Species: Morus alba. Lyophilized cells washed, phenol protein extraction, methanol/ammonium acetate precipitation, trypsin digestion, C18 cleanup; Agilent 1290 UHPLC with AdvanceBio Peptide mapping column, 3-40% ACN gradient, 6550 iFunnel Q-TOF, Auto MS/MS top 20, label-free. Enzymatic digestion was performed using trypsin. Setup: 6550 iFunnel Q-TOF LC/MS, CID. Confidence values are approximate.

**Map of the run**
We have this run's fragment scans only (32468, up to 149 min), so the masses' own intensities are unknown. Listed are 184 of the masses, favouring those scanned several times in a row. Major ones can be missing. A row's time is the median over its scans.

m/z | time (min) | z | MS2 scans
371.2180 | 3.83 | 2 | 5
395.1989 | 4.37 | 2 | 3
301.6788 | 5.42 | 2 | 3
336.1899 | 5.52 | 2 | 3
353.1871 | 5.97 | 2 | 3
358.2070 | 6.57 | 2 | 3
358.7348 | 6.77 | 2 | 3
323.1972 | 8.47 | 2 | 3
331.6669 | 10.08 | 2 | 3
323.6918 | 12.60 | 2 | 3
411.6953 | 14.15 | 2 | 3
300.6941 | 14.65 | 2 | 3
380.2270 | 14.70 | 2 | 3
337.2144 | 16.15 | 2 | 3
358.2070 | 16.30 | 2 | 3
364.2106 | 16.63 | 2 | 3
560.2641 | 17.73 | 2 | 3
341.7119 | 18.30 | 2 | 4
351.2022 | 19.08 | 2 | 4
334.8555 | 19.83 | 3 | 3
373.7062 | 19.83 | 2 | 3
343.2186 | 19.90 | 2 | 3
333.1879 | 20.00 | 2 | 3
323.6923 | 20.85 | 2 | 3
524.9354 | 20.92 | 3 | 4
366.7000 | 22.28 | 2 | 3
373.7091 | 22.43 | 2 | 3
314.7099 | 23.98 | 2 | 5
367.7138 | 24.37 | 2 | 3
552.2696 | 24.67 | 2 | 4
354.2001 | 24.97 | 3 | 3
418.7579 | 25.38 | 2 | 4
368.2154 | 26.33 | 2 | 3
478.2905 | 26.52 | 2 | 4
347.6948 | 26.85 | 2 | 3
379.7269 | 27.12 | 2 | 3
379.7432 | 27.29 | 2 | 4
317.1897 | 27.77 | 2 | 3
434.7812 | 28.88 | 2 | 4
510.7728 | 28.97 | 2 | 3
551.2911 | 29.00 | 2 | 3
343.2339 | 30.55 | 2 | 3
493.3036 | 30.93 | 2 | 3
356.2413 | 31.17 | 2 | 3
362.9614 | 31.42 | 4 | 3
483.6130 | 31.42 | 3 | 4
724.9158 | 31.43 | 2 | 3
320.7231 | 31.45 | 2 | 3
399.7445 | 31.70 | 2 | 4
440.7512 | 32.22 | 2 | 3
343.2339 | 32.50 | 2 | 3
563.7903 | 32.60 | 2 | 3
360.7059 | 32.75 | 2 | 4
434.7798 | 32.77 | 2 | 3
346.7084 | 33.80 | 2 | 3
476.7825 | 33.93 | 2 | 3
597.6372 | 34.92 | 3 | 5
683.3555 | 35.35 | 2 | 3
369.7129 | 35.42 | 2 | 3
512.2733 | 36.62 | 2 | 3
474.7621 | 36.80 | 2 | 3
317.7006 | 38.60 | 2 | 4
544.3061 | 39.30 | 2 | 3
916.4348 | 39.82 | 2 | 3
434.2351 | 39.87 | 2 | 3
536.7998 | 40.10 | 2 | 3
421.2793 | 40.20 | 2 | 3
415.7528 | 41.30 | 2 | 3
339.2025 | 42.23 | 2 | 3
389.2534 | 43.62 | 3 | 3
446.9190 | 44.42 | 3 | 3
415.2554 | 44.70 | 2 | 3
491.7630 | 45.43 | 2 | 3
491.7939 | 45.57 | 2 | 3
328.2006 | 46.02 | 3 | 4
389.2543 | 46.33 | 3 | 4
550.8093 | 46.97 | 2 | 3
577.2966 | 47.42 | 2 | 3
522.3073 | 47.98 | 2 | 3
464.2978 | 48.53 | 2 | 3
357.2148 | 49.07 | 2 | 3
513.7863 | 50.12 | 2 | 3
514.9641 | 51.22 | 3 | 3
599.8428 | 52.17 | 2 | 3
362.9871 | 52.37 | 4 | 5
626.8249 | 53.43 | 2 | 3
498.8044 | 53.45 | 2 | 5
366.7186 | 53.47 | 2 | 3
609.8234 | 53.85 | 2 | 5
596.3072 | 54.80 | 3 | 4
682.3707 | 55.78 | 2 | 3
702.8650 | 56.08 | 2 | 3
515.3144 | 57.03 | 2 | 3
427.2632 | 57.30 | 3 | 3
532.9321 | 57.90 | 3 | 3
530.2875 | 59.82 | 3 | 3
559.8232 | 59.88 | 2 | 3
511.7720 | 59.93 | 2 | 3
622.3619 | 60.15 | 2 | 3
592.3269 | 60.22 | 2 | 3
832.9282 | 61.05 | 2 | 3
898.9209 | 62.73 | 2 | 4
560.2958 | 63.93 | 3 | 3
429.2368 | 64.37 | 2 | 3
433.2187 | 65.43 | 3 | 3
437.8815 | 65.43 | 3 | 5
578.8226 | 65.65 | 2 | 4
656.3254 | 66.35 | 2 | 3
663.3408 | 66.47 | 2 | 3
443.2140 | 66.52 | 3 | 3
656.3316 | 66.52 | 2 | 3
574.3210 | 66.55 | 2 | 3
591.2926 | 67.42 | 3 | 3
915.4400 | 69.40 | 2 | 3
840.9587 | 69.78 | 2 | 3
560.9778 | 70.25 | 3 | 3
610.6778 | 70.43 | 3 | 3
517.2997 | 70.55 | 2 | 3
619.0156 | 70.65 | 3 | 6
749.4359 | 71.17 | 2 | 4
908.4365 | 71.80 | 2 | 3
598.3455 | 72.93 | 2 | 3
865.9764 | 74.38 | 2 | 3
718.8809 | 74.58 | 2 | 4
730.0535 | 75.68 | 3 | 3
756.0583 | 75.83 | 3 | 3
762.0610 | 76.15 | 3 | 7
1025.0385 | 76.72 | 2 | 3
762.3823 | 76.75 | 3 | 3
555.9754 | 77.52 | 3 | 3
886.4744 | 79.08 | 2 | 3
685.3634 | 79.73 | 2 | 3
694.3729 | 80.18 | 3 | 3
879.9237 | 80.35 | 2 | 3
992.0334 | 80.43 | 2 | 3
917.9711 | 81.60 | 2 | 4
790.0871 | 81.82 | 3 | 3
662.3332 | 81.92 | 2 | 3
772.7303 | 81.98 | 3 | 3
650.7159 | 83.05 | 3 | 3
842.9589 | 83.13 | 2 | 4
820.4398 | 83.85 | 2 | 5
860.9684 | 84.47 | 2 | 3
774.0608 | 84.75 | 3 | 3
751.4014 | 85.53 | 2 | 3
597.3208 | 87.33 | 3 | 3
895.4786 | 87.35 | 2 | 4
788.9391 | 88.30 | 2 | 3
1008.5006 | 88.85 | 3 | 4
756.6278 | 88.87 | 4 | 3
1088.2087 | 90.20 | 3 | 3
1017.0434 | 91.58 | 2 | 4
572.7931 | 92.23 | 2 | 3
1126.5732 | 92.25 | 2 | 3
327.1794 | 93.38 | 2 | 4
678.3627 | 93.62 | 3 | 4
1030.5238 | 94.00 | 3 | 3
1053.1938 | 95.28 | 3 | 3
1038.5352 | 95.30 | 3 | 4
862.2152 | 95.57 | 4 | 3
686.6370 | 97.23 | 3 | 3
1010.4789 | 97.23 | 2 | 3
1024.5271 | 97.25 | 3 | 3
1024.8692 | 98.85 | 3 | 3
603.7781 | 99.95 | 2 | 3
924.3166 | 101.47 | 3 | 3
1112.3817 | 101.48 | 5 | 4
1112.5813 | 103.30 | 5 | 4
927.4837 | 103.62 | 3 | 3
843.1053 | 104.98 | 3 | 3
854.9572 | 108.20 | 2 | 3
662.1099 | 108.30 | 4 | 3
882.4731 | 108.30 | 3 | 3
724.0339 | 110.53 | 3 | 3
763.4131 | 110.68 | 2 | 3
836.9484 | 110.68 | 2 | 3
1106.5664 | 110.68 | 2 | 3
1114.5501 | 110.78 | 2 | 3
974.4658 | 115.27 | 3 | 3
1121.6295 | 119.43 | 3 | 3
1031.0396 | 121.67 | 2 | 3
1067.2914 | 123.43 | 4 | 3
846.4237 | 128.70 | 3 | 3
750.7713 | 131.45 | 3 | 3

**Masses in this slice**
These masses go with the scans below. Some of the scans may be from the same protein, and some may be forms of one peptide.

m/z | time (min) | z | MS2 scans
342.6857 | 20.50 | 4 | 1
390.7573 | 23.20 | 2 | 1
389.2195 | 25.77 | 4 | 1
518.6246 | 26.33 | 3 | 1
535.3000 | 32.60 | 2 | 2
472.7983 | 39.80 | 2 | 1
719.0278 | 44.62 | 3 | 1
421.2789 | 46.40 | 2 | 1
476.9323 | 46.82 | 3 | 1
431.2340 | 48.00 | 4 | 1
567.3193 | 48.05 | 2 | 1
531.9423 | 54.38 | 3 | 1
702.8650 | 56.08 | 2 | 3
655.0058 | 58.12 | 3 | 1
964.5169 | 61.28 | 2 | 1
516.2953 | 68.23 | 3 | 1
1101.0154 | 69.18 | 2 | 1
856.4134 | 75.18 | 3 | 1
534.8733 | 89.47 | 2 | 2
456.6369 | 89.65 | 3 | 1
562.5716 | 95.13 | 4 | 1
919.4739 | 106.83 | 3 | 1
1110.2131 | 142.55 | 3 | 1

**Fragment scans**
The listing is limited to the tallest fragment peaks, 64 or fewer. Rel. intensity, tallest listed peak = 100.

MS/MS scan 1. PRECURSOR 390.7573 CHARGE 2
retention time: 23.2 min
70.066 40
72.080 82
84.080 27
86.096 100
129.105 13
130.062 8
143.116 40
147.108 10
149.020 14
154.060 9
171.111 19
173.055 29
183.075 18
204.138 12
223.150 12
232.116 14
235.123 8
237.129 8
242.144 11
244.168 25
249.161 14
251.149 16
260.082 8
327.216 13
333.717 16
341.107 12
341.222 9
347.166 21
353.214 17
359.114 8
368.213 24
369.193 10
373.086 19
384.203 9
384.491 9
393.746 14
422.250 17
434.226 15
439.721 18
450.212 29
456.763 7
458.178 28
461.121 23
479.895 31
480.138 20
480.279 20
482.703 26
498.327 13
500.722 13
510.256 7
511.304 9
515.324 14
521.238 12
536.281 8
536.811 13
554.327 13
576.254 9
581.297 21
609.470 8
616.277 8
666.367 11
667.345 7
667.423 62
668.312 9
Assigned peaks: {"244.168": "y2", "341.222": "y3", "667.423": "y6", "171.111": "b2", "327.216": "b3", "129.105": "y1-18", "143.116": "a2", "70.066": "immonium P", "84.080": "immonium K-17", "86.096": "immonium L/I"}
Putative peptide: LGRIPPK (confidence 90%)
From: Uncharacterized protein (L484_024585, W9RHS3, Morus notabilis)

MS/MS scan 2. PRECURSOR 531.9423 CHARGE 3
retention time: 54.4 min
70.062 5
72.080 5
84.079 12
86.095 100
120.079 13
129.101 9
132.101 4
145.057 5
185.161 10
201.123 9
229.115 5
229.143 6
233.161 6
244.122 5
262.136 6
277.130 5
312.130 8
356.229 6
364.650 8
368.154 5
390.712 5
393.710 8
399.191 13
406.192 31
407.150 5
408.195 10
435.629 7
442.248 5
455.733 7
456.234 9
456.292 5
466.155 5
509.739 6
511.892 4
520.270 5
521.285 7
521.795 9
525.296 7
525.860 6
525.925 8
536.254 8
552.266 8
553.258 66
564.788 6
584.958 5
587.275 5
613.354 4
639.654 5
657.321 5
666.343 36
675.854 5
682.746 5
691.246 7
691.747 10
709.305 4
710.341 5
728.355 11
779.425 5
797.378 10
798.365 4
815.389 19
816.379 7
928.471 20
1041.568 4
Assigned peaks: {"262.136": "y2", "406.192": "y4", "553.258": "y5", "277.130": "y5(2+)", "666.343": "y6", "779.425": "y7", "356.229": "b3", "657.321": "b6", "728.355": "b7", "815.389": "b8", "408.195": "b8(2+)", "928.471": "b9", "1041.568": "b10", "521.285": "b10(2+)", "129.101": "y1-18", "710.341": "b7-18", "797.378": "b8-18", "798.365": "b8-17", "399.191": "b8-18(2+)", "455.733": "b9-18(2+)", "456.234": "b9-17(2+)", "201.123": "internal SL", "84.079": "immonium K-17", "86.095": "immonium L/I", "120.079": "immonium F"}
Putative peptide: NKLEGDASLLFGSDK (confidence 99%)
From: Polygalacturonase inhibitor (L484_028061, W9SWB8, Morus notabilis)

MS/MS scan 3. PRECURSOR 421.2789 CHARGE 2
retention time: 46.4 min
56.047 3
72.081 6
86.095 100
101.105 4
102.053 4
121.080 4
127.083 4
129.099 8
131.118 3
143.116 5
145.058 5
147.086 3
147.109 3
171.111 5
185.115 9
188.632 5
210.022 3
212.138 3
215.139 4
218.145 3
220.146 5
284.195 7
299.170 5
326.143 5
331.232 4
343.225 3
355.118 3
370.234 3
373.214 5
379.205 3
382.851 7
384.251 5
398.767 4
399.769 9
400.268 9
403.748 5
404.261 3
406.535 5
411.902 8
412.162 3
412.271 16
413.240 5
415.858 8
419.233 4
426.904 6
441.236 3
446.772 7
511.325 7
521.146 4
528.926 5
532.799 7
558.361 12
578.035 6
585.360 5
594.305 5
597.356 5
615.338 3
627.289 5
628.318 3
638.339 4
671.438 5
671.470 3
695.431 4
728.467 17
Assigned peaks: {"218.145": "y2", "331.232": "y3", "558.361": "y5", "671.438": "y6", "728.467": "y7", "171.111": "b2", "284.195": "b3", "511.325": "b5", "695.431": "b7", "143.116": "a2", "412.271": "precursor-18(2+)", "299.170": "internal GLQ", "72.081": "immonium V", "86.095": "immonium L/I"}
Putative peptide: LGLQVIAK (confidence 90%)
From: Acetyl-CoA acetyltransferase 1 (AACT1, A0A1D8KVU8, Morus alba)

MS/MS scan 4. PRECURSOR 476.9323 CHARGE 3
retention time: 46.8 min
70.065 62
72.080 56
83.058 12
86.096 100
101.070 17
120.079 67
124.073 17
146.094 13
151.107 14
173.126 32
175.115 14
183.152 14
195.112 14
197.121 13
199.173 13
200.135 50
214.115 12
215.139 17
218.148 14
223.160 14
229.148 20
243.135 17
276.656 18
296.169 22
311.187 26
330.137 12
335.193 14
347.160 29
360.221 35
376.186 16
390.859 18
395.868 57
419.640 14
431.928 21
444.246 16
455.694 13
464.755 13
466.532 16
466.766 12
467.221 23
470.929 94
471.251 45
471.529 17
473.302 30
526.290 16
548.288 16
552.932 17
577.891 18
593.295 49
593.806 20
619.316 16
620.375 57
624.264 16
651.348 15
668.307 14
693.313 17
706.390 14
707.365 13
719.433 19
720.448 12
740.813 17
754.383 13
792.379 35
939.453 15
Assigned peaks: {"218.148": "y2", "360.221": "y4", "473.302": "y5", "620.375": "y6", "719.433": "y7", "296.169": "b3-18", "693.313": "b7-17", "347.160": "b7-17(2+)", "792.379": "b8-17", "939.453": "b9-17", "101.070": "a1", "470.929": "precursor-18(3+)", "471.251": "precursor-17(3+)", "214.115": "internal AAA", "70.065": "immonium P", "72.080": "immonium V", "86.096": "immonium L/I", "120.079": "immonium F"}
Putative peptide: QGKPSPDVFLAAAK (confidence 90%)
From: (DL)-glycerol-3-phosphatase 2 (L484_012845, W9R5B0, Morus notabilis)

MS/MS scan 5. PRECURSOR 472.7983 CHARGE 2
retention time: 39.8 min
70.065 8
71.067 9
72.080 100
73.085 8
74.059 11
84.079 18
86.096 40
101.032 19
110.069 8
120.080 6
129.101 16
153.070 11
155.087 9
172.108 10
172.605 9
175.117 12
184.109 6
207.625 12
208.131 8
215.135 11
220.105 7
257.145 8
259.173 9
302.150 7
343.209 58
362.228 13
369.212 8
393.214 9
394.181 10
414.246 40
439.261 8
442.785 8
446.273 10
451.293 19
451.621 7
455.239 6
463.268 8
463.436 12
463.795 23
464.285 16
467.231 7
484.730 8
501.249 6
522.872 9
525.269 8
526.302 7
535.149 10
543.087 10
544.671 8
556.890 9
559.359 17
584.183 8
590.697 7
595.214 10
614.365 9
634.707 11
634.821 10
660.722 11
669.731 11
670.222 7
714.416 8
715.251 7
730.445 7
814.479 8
Assigned peaks: {"175.117": "y1", "446.273": "y4", "559.359": "y5", "730.445": "y6", "215.135": "b2", "814.479": "y7-17", "369.212": "b3-17", "463.795": "precursor-18(2+)", "464.285": "precursor-17(2+)", "74.059": "immonium T", "86.096": "immonium L/I"}
Putative peptide: LTK[+43.0058]LTGLR (confidence 60%)
From: Polygalacturonase inhibitor (L484_028061, W9SWB8, Morus notabilis), if the peptide is right

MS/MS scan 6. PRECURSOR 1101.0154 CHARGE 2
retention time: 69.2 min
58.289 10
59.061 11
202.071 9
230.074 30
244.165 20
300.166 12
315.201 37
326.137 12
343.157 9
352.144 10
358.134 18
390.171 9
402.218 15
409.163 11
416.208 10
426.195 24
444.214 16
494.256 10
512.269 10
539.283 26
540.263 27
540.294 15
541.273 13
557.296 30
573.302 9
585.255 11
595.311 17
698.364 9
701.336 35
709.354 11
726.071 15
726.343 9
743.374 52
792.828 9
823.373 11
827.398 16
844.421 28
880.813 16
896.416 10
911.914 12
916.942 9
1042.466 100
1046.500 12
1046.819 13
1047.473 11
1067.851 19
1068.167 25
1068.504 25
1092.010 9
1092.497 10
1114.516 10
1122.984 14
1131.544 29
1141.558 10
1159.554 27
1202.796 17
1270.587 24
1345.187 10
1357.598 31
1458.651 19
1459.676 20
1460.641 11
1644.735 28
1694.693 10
Assigned peaks: {"244.165": "y2", "315.201": "y3", "701.336": "y7", "1042.466": "y10", "1270.587": "y12", "1357.598": "y13", "1458.651": "y14", "1644.735": "y15", "230.074": "b2", "343.157": "b3", "444.214": "b4", "557.296": "b5", "743.374": "b6", "844.421": "b7", "1159.554": "b10", "326.137": "b3-17", "426.195": "b4-18", "539.283": "b5-18", "540.263": "b5-17", "726.343": "b6-17", "827.398": "b7-17", "1141.558": "b10-18", "1092.010": "precursor-18(2+)", "1092.497": "precursor-17(2+)"}
Putative peptide: DNLTLWTSDIPEDGAEEAPK (confidence 99%)
From: 14-3-3-like protein B (L484_005788, W9S924, Morus notabilis)

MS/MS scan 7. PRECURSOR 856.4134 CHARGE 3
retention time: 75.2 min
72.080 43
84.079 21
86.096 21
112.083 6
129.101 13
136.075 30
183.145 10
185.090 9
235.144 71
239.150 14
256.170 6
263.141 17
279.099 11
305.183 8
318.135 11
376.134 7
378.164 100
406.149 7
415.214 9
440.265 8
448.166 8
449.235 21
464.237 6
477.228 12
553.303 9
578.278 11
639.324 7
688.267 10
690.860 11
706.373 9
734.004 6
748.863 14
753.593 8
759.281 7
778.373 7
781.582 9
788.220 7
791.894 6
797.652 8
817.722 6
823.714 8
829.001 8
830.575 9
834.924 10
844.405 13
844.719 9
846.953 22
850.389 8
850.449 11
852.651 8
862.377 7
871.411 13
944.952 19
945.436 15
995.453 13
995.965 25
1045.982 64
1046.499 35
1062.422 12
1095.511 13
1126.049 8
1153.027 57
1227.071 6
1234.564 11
Assigned peaks: {"305.183": "y3", "690.860": "y14(2+)", "871.411": "y17(2+)", "944.952": "y18(2+)", "995.453": "y19(2+)", "1045.982": "y20(2+)", "1095.511": "y21(2+)", "1153.027": "y22(2+)", "1234.564": "y23(2+)", "263.141": "b2", "378.164": "b3", "477.228": "b4", "578.278": "b5", "129.101": "y1-18", "235.144": "a2", "449.235": "a4", "850.389": "precursor-18(3+)", "72.080": "immonium V", "84.079": "immonium K-17", "86.096": "immonium L/I", "136.075": "immonium Y"}
Putative peptide: VYDVTTFMDDHPGGDEVLLSATGK (confidence 90%)
From: Cytochrome b5 isoform 1 (L484_001660, W9QM38, Morus notabilis)

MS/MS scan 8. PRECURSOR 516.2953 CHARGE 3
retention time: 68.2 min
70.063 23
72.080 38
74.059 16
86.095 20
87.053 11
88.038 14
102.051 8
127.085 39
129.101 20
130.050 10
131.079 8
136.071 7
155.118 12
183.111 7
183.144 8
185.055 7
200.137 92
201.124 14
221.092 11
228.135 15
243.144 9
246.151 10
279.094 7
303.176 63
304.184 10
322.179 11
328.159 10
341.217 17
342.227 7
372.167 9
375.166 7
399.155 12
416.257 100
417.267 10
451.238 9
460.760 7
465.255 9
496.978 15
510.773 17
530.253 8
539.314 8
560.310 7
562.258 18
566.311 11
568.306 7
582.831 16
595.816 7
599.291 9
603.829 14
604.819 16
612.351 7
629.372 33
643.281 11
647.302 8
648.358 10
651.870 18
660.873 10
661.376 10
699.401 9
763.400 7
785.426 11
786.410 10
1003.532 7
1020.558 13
Assigned peaks: {"246.151": "y2", "303.176": "y3", "416.257": "y4", "629.372": "y6", "1020.558": "y9", "510.773": "y9(2+)", "560.310": "y10(2+)", "603.829": "y11(2+)", "228.135": "b2", "341.217": "b3", "566.311": "b10(2+)", "612.351": "y6-17", "1003.532": "y9-17", "651.870": "y12-17(2+)", "451.238": "b8-17(2+)", "200.137": "a2", "183.111": "internal LS-18", "201.124": "internal LS", "221.092": "internal GY", "72.080": "immonium V", "86.095": "immonium L/I"}
Putative peptide: NLLSVGYK[+43.0058]NVIGAR (confidence 30%)
From: 14-3-3-like protein B (L484_005788, W9S924, Morus notabilis), if the peptide is right

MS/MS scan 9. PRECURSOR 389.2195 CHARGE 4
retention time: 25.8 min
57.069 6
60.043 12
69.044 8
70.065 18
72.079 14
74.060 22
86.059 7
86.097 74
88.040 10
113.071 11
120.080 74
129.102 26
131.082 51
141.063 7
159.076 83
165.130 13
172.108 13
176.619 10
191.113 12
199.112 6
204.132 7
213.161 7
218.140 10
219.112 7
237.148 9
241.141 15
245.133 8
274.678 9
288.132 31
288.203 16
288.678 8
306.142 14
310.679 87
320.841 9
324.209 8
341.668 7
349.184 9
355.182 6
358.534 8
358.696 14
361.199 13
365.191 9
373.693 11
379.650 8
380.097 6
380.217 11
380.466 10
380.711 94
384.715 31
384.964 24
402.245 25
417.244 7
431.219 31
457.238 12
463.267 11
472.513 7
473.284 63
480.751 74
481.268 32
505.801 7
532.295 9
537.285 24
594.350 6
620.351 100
Assigned peaks: {"74.060": "y1(2+)", "204.132": "y2", "431.219": "y8(2+)", "480.751": "y9(2+)", "320.841": "y9(3+)", "537.285": "y10(2+)", "358.534": "y10(3+)", "481.268": "b5", "241.141": "b5(2+)", "594.350": "b6", "129.102": "y1-18", "365.191": "y7-17(2+)", "463.267": "b5-18", "288.678": "b6-18(2+)", "384.715": "precursor-18(4+)", "384.964": "precursor-17(4+)", "70.065": "immonium P", "72.079": "immonium V", "86.097": "immonium L/I"}
Putative peptide: GKPPTIVDKDEGLGK (confidence 85%)
From: Acetyl-CoA acetyltransferase 1 (AACT1, A0A1D8KVU8, Morus alba)

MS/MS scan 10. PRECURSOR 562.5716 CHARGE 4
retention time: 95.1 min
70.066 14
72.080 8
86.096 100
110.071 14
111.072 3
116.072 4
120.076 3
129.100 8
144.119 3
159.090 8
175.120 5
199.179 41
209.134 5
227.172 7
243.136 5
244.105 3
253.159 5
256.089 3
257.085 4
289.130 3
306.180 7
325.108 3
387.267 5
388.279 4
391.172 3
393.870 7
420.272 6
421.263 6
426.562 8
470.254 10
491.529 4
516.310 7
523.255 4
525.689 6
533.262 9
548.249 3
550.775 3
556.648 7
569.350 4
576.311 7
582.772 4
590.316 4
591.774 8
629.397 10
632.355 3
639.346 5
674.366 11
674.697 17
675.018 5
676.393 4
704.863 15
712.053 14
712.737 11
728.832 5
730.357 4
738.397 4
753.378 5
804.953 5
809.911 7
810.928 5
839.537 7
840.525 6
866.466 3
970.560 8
Assigned peaks: {"175.120": "y1", "387.267": "y3", "516.310": "y4", "629.397": "y5", "839.537": "y7", "420.272": "y7(2+)", "970.560": "y8", "804.953": "y14(2+)", "674.366": "y18(3+)", "712.053": "y19(3+)", "227.172": "b2", "639.346": "b12(2+)", "426.562": "b12(3+)", "704.863": "b13(2+)", "753.378": "b14(2+)", "866.466": "b16(2+)", "199.179": "a2", "70.066": "immonium P", "72.080": "immonium V", "86.096": "immonium L/I", "110.071": "immonium H", "674.697": "y18(3+) M+1"}
Putative peptide: ILGAHFFSPAHVMPLLEIVR (confidence 90%)
From: Peroxisomal fatty acid beta-oxidation multifunctional protein AIM1 (L484_001213, W9RPA6, Morus notabilis)

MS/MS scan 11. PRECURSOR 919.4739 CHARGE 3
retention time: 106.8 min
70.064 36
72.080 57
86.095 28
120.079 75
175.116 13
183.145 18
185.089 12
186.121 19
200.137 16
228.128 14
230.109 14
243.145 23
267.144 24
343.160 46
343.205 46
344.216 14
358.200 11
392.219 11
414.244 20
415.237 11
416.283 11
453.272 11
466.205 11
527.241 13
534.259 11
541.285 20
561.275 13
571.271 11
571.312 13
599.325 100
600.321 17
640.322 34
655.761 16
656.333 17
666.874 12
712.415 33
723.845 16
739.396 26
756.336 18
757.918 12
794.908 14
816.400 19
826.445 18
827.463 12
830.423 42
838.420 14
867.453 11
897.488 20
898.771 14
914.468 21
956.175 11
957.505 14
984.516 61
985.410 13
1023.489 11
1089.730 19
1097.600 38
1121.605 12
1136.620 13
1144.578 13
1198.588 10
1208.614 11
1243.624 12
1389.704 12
Assigned peaks: {"175.116": "y1", "343.205": "y3", "414.244": "y4", "599.325": "y6", "712.415": "y7", "826.445": "y8", "897.488": "y9", "984.516": "y10", "1097.600": "y11", "757.918": "y15(2+)", "343.160": "b4", "527.241": "b6", "640.322": "b7", "739.396": "b8", "867.453": "b9", "1389.704": "b13", "200.137": "a3", "466.205": "internal FFGN", "70.064": "immonium P", "72.080": "immonium V", "86.095": "immonium L/I", "120.079": "immonium F"}
Putative peptide: AGVDPSLVQEVFFGNVLSANLGQAPAR (confidence 90%)
From: Acetyl-CoA acetyltransferase 1 (AACT1, A0A1D8KVU8, Morus alba)

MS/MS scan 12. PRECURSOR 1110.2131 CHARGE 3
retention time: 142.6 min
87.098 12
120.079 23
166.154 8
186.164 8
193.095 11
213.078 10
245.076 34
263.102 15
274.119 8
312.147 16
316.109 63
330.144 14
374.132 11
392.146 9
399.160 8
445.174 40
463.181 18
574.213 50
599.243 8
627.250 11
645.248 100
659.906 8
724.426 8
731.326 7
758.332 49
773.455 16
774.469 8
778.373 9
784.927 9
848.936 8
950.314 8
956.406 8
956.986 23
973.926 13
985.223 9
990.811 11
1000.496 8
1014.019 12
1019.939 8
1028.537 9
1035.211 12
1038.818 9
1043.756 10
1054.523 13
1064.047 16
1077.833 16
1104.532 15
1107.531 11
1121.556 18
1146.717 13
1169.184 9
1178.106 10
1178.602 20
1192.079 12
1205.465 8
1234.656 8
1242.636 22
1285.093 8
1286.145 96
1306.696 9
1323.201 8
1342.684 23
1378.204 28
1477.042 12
Assigned peaks: {"848.936": "y14(2+)", "956.986": "y16(2+)", "1064.047": "y18(2+)", "1121.556": "y19(2+)", "1178.106": "y20(2+)", "1242.636": "y21(2+)", "1286.145": "y22(2+)", "1342.684": "y23(2+)", "1378.204": "y24(2+)", "1000.496": "y26(3+)", "330.144": "b3", "445.174": "b4", "574.213": "b5", "645.248": "b6", "758.332": "b7", "956.406": "b9-18", "1104.532": "precursor-17(3+)", "245.076": "internal DE", "263.102": "internal FD", "374.132": "internal FDE-18", "392.146": "internal FDE", "463.181": "internal AFDE", "120.079": "immonium F", "1178.602": "y20(2+) M+1"}
Putative peptide: [-17.0265]-QAFDEAISELDTLSEESYKDSTLIMQLLR (confidence 90%)
From: 14-3-3-like protein B (L484_005788, W9S924, Morus notabilis)

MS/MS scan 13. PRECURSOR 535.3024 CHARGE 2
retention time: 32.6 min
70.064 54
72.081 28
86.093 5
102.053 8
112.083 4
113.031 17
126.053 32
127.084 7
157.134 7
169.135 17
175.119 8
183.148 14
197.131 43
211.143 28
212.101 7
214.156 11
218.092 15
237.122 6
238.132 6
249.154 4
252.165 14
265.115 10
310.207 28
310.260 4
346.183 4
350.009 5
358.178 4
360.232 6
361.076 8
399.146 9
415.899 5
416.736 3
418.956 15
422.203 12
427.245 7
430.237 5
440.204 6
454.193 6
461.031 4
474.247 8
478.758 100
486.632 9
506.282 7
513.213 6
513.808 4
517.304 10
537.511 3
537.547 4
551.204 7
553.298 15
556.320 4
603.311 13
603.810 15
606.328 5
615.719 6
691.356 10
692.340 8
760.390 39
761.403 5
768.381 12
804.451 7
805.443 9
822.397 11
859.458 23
Assigned peaks: {"175.119": "y1", "517.304": "y4", "760.390": "y7", "859.458": "y8", "430.237": "y8(2+)", "478.758": "y9(2+)", "211.143": "b2", "310.207": "b3", "553.298": "b6", "183.148": "a2", "70.064": "immonium P", "72.081": "immonium V", "86.093": "immonium L/I", "102.053": "immonium E"}
Putative peptide: IPVGGELQTR (confidence 95%)
From: Polygalacturonase inhibitor (L484_028061, W9SWB8, Morus notabilis)

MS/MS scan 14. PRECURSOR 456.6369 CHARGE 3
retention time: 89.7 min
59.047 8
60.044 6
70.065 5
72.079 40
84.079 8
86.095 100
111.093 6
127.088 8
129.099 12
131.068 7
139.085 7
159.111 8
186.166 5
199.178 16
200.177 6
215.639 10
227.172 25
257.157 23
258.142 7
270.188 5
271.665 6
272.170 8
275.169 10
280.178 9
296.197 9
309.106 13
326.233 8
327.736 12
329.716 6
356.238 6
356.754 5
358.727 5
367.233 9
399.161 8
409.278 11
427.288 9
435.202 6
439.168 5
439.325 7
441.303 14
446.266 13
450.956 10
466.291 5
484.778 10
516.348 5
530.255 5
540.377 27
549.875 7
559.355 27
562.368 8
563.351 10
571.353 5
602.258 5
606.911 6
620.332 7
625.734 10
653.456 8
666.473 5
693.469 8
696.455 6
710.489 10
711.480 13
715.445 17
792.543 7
Assigned peaks: {"275.169": "y2", "446.266": "y3", "559.355": "y4", "280.178": "y4(2+)", "329.716": "y5(2+)", "715.445": "y6", "227.172": "b2", "427.288": "b4", "540.377": "b5", "653.456": "b6", "710.489": "b7", "257.157": "y2-18", "258.142": "y2-17", "271.665": "y4-17(2+)", "562.368": "y10-18(2+)", "409.278": "b4-18", "199.178": "a2", "450.956": "precursor-17(3+)", "72.079": "immonium V", "84.079": "immonium K-17", "86.095": "immonium L/I"}
Putative peptide: ILVTLLGVLK[+43.0058]QK (confidence 45%); or ILVTLIGVLK[+43.0058]QK (confidence 45%)
The sequence fits with Ile and with Leu.
From: Acetyl-CoA acetyltransferase 1 (AACT1, A0A1D8KVU8, Morus alba)

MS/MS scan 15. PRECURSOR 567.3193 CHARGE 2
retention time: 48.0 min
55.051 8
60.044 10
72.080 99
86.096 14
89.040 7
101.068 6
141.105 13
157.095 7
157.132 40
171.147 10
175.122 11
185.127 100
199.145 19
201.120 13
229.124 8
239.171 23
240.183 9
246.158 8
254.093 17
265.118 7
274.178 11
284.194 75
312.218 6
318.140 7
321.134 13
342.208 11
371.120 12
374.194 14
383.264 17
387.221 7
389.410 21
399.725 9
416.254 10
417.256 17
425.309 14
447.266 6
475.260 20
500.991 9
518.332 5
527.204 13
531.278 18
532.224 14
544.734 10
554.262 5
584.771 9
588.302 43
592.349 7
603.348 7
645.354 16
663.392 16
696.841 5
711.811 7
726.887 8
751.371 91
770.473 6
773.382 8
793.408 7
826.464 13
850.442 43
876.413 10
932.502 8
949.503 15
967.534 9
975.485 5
Assigned peaks: {"175.122": "y1", "246.158": "y2", "416.254": "y4", "531.278": "y5", "588.302": "y6", "751.371": "y7", "850.442": "y8", "949.503": "y9", "475.260": "y9(2+)", "185.127": "b2", "284.194": "b3", "383.264": "b4", "603.348": "b6", "342.208": "y3-17", "932.502": "y9-17", "157.132": "a2", "171.147": "internal VV-28", "199.145": "internal VV", "72.080": "immonium V", "86.096": "immonium L/I"}
Putative peptide: ALVVYGDGLAR (confidence 99%)
From: Uncharacterized protein (L484_019511, W9RBP9, Morus notabilis)

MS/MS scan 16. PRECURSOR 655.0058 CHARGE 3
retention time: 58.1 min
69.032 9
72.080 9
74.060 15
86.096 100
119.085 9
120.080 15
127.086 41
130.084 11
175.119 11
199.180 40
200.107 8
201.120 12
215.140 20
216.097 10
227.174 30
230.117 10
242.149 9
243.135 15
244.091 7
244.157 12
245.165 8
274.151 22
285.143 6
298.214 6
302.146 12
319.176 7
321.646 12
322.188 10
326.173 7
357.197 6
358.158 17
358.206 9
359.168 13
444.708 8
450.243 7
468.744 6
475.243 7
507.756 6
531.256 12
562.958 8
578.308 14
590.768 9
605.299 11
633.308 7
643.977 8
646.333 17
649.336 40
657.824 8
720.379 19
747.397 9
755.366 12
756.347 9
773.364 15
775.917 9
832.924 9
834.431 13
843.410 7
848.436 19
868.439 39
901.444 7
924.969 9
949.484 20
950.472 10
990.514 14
Assigned peaks: {"175.119": "y1", "322.188": "y2", "450.243": "y3", "578.308": "y4", "649.336": "y5", "720.379": "y6", "848.436": "y7", "949.484": "y8", "475.243": "y8(2+)", "243.135": "b2", "358.158": "b3", "773.364": "b7", "755.366": "b7-18", "756.347": "b7-17", "868.439": "b8-18", "215.140": "a2", "216.097": "internal SQ", "242.149": "internal QL", "74.060": "immonium T", "86.096": "immonium L/I", "120.080": "immonium F"}
Putative peptide: IEDLSSQLQTQAAQQFR (confidence 90%)
From: Nascent polypeptide-associated complex subunit alpha-like protein 2 (L484_002597, W9RT39, Morus notabilis)

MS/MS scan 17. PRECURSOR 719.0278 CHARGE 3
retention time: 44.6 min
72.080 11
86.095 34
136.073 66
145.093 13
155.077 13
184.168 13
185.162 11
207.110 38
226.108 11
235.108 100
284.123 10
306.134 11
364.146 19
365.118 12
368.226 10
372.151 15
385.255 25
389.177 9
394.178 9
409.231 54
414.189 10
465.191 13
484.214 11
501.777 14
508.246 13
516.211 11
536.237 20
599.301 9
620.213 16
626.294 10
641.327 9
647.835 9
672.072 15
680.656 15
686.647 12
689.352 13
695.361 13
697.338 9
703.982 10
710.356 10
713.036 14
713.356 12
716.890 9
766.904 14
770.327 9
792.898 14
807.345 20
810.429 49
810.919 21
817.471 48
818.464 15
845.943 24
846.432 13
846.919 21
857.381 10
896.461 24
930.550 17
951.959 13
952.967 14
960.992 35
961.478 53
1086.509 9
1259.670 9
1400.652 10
Assigned peaks: {"385.255": "y3", "817.471": "y7", "409.231": "y7(2+)", "930.550": "y8", "1259.670": "y11", "766.904": "y14(2+)", "810.429": "y15(2+)", "845.943": "y16(2+)", "896.461": "y17(2+)", "960.992": "y18(2+)", "235.108": "b2", "364.146": "b3", "465.191": "b4", "536.237": "b5", "368.226": "y3-17", "807.345": "b8-18", "207.110": "a2", "713.036": "precursor-18(3+)", "713.356": "precursor-17(3+)", "86.095": "immonium L/I", "136.073": "immonium Y"}
Putative peptide: AYETASTTAEAELPPTHPIR (confidence 90%)
From: 14-3-3-like protein B (L484_005788, W9S924, Morus notabilis)

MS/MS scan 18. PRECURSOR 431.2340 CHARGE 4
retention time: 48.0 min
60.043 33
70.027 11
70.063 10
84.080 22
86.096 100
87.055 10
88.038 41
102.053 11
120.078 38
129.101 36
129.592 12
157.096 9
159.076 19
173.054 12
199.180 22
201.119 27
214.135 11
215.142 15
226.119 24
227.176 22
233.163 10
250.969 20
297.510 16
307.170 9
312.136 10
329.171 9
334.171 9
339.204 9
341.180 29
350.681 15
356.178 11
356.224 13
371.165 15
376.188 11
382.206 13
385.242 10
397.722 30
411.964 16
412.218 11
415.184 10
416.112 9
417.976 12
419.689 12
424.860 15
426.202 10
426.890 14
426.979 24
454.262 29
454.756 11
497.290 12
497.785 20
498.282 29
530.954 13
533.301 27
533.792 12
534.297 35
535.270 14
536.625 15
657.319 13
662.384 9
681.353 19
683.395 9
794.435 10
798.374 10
Compared with scan 2, this peptide measures about 128.10 Da heavier. The peaks in common include that scan's b3 and b6. Moved by the same mass, divided by the ion's charge: scan 2's y5 to 681.353 (y6 here), y5(2+) to 341.180 (y6(2+) here), y6 to 794.435 (y7 here).
Assigned peaks: {"681.353": "y6", "341.180": "y6(2+)", "794.435": "y7", "397.722": "y7(2+)", "454.262": "y8(2+)", "497.785": "y9(2+)", "533.301": "y10(2+)", "536.625": "y15(3+)", "356.224": "b3", "657.319": "b6", "129.101": "y1-18", "129.592": "y2-17(2+)", "226.119": "b2-17", "339.204": "b3-17", "798.374": "b8-17", "87.055": "a1", "426.979": "precursor-17(4+)", "159.076": "internal AS", "173.054": "internal GD", "199.180": "internal LL-28", "227.176": "internal LL", "385.242": "internal ASLL", "415.184": "internal LEGD", "60.043": "immonium S", "84.080": "immonium K-17", "86.096": "immonium L/I", "88.038": "immonium D", "102.053": "immonium E", "120.078": "immonium F"}
Putative peptide: NKLEGDASLLFGSDKK (confidence 99%)
From: Polygalacturonase inhibitor (L484_028061, W9SWB8, Morus notabilis)

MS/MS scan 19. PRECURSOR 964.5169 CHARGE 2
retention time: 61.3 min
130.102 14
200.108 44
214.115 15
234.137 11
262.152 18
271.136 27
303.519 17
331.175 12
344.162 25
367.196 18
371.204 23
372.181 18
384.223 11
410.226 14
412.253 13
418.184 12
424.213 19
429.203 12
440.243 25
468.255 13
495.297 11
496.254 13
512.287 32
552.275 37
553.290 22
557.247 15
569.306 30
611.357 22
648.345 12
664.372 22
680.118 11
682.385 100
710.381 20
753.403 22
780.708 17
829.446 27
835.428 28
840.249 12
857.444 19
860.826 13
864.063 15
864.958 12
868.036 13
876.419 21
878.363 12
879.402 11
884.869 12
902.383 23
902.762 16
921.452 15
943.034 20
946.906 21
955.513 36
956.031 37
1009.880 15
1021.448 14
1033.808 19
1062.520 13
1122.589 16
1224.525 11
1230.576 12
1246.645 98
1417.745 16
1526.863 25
Assigned peaks: {"835.428": "y7", "1246.645": "y11", "829.446": "y16(2+)", "864.958": "y17(2+)", "271.136": "b3", "384.223": "b4", "512.287": "b6", "569.306": "b7", "682.385": "b8", "367.196": "b4-17", "424.213": "b5-17", "552.275": "b7-17", "664.372": "b8-18", "955.513": "precursor-18(2+)"}
Putative peptide: QAALGAGIPNTVVC[+57.0215]TTINK (confidence 90%)
From: Acetyl-CoA acetyltransferase 1 (AACT1, A0A1D8KVU8, Morus alba)

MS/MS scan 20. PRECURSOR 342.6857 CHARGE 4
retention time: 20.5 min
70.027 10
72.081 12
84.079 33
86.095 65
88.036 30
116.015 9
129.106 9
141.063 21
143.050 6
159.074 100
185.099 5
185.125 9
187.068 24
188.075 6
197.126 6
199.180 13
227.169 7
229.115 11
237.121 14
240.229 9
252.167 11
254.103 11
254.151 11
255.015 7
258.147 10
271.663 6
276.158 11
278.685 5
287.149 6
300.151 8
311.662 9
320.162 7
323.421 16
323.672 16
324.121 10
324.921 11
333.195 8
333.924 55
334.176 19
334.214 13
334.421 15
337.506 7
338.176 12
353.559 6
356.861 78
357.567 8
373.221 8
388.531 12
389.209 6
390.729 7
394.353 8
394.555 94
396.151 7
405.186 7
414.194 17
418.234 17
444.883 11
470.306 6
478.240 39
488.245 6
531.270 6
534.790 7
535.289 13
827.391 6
Assigned peaks: {"276.158": "y2", "827.391": "y7", "414.194": "y7(2+)", "478.240": "y8(2+)", "534.790": "y9(2+)", "356.861": "y9(3+)", "394.555": "y10(3+)", "418.234": "y11(3+)", "187.068": "b2", "300.151": "b3", "258.147": "y2-18", "405.186": "y7-18(2+)", "488.245": "b9-18(2+)", "159.074": "a2", "338.176": "precursor-18(4+)", "396.151": "internal EEH", "72.081": "immonium V", "84.079": "immonium K-17", "86.095": "immonium L/I"}
Putative peptide: DALIKGEEHVEK (confidence 90%)
From: Pectinesterase (L484_017990, W9R269, Morus notabilis)

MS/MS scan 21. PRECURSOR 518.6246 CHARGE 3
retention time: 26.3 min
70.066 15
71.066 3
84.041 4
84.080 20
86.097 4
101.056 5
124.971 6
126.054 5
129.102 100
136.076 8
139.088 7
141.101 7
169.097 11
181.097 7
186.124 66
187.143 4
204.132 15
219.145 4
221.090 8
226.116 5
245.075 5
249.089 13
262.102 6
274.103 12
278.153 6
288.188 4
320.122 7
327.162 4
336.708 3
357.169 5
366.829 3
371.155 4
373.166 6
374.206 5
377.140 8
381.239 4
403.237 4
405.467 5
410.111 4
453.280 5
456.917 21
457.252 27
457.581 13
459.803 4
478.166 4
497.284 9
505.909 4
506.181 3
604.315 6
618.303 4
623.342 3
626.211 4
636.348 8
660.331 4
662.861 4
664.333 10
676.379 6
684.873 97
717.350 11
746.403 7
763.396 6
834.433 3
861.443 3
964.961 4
Assigned peaks: {"204.132": "y2", "618.303": "y6", "746.403": "y7", "861.443": "y8", "636.348": "y12(2+)", "684.873": "y13(2+)", "456.917": "y13(3+)", "186.124": "b2", "129.102": "y1-18", "169.097": "b2-17", "623.342": "internal PPTIVD", "70.066": "immonium P", "84.080": "immonium K-17", "86.097": "immonium L/I", "457.252": "y13(3+) M+1"}
Putative peptide: GKPPTIVDKDEGLGK (confidence 90%)
From: Acetyl-CoA acetyltransferase 1 (AACT1, A0A1D8KVU8, Morus alba)

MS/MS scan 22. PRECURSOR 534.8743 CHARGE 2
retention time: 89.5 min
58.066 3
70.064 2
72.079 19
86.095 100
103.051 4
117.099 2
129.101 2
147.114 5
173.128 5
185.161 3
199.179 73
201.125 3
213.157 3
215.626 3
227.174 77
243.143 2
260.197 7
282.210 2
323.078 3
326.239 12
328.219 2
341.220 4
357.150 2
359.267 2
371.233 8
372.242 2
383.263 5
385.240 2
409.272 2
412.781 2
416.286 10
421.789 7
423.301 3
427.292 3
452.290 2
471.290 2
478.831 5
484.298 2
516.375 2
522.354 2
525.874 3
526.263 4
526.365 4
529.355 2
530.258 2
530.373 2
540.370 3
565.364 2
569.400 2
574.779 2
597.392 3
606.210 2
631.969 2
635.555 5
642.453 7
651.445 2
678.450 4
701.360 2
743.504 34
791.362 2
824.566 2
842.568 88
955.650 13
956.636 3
Assigned peaks: {"147.114": "y1", "260.197": "y2", "359.267": "y3", "416.286": "y4", "642.453": "y6", "743.504": "y7", "842.568": "y8", "421.789": "y8(2+)", "955.650": "y9", "227.174": "b2", "326.239": "b3", "427.292": "b4", "540.370": "b5", "129.101": "y1-18", "824.566": "y8-18", "412.781": "y8-18(2+)", "199.179": "a2", "525.874": "precursor-18(2+)", "526.365": "precursor-17(2+)", "383.263": "internal LLGV", "72.079": "immonium V", "86.095": "immonium L/I"}
Putative peptide: ILVTLLGVLK (confidence 50%); or ILVTLIGVLK (confidence 50%)
The sequence fits with Ile and with Leu.
From: Acetyl-CoA acetyltransferase 1 (AACT1, A0A1D8KVU8, Morus alba)

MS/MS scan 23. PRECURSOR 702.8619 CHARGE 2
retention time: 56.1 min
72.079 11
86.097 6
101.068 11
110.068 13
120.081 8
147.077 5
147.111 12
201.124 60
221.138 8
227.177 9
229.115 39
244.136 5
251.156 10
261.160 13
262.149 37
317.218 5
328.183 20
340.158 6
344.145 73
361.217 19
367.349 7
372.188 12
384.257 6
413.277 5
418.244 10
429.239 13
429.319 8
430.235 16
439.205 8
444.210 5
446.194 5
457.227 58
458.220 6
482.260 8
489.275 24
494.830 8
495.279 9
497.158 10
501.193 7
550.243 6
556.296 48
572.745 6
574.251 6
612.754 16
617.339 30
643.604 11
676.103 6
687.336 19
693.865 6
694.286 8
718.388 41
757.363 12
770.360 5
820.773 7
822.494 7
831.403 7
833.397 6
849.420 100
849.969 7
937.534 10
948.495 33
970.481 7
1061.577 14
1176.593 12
Assigned peaks: {"262.149": "y2", "361.217": "y3", "418.244": "y4", "489.275": "y5", "617.339": "y6", "718.388": "y7", "849.420": "y8", "948.495": "y9", "1061.577": "y10", "1176.593": "y11", "229.115": "b2", "344.145": "b3", "457.227": "b4", "556.296": "b5", "687.336": "b6", "244.136": "y2-18", "831.403": "y8-18", "770.360": "b7-18", "201.124": "a2", "693.865": "precursor-18(2+)", "328.183": "internal DLV", "72.079": "immonium V", "86.097": "immonium L/I"}
Putative peptide: DIDLVMTQAGVSR (confidence 99%)
From: Nascent polypeptide-associated complex subunit alpha-like protein 2 (L484_002597, W9RT39, Morus notabilis)

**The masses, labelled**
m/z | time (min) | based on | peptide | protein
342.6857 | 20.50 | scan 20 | DALIKGEEHVEK | Pectinesterase (W9R269)
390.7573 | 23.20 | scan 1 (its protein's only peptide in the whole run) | LGRIPPK | Uncharacterized protein (W9RHS3) (rests on one peptide)
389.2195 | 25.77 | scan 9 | GKPPTIVDKDEGLGK | AACT1
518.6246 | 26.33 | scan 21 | GKPPTIVDKDEGLGK | AACT1
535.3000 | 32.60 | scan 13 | IPVGGELQTR | Polygalacturonase inhibitor (W9SWB8)
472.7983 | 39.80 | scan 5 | LTK[+43.0058]LTGLR (uncertain) | Polygalacturonase inhibitor (W9SWB8), if the peptide is right
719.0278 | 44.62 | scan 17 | AYETASTTAEAELPPTHPIR | 14-3-3-like protein B (W9S924)
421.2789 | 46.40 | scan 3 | LGLQVIAK | AACT1
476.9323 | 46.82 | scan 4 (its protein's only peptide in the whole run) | QGKPSPDVFLAAAK | (DL)-glycerol-3-phosphatase 2 (W9R5B0) (rests on one peptide)
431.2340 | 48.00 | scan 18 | NKLEGDASLLFGSDKK | Polygalacturonase inhibitor (W9SWB8)
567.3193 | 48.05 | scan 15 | ALVVYGDGLAR | Uncharacterized protein (W9RBP9)
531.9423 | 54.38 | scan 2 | NKLEGDASLLFGSDK | Polygalacturonase inhibitor (W9SWB8)
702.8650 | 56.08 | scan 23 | DIDLVMTQAGVSR | Nascent polypeptide-associated complex subunit alpha-like protein 2 (W9RT39)
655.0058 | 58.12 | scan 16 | IEDLSSQLQTQAAQQFR | Nascent polypeptide-associated complex subunit alpha-like protein 2 (W9RT39)
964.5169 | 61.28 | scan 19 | QAALGAGIPNTVVC[+57.0215]TTINK | AACT1
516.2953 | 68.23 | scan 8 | NLLSVGYK[+43.0058]NVIGAR (only a guess) | 14-3-3-like protein B (W9S924), if the peptide is right
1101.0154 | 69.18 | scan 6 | DNLTLWTSDIPEDGAEEAPK | 14-3-3-like protein B (W9S924)
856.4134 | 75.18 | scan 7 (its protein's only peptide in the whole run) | VYDVTTFMDDHPGGDEVLLSATGK | Cytochrome b5 isoform 1 (W9QM38) (rests on one peptide)
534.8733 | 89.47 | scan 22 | ILVTLLGVLK (I or L uncertain) | AACT1
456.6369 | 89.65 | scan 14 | ILVTLLGVLK[+43.0058]QK (I or L uncertain) | AACT1
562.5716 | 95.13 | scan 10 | ILGAHFFSPAHVMPLLEIVR | Peroxisomal fatty acid beta-oxidation multifunctional protein AIM1 (W9RPA6)
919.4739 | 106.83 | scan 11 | AGVDPSLVQEVFFGNVLSANLGQAPAR | AACT1
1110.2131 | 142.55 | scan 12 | [-17.0265]-QAFDEAISELDTLSEESYKDSTLIMQLLR | 14-3-3-like protein B (W9S924)

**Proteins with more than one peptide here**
- Scans 2, 13 and 18: 3 peptides of Polygalacturonase inhibitor (L484_028061, W9SWB8, Morus notabilis). These scans cover residues 225-240 and 302-311 of its 332 residues. Scan 5 may belong here too.
- Scans 3, 9, 11, 14, 19, 21 and 22: 6 peptides of Acetyl-CoA acetyltransferase 1 (AACT1, A0A1D8KVU8, Morus alba). These scans cover residues 50-95, 218-232, 278-285 and 368-379 of its 403 residues.
- Scans 6, 12 and 17: 3 peptides of 14-3-3-like protein B (L484_005788, W9S924, Morus notabilis). These scans cover residues 195-214 and 241-289 of its 380 residues. Scan 8 may belong here too.
- Scans 16 and 23: 2 peptides of Nascent polypeptide-associated complex subunit alpha-like protein 2 (L484_002597, W9RT39, Morus notabilis). These scans cover residues 138-154 and 192-204 of its 227 residues.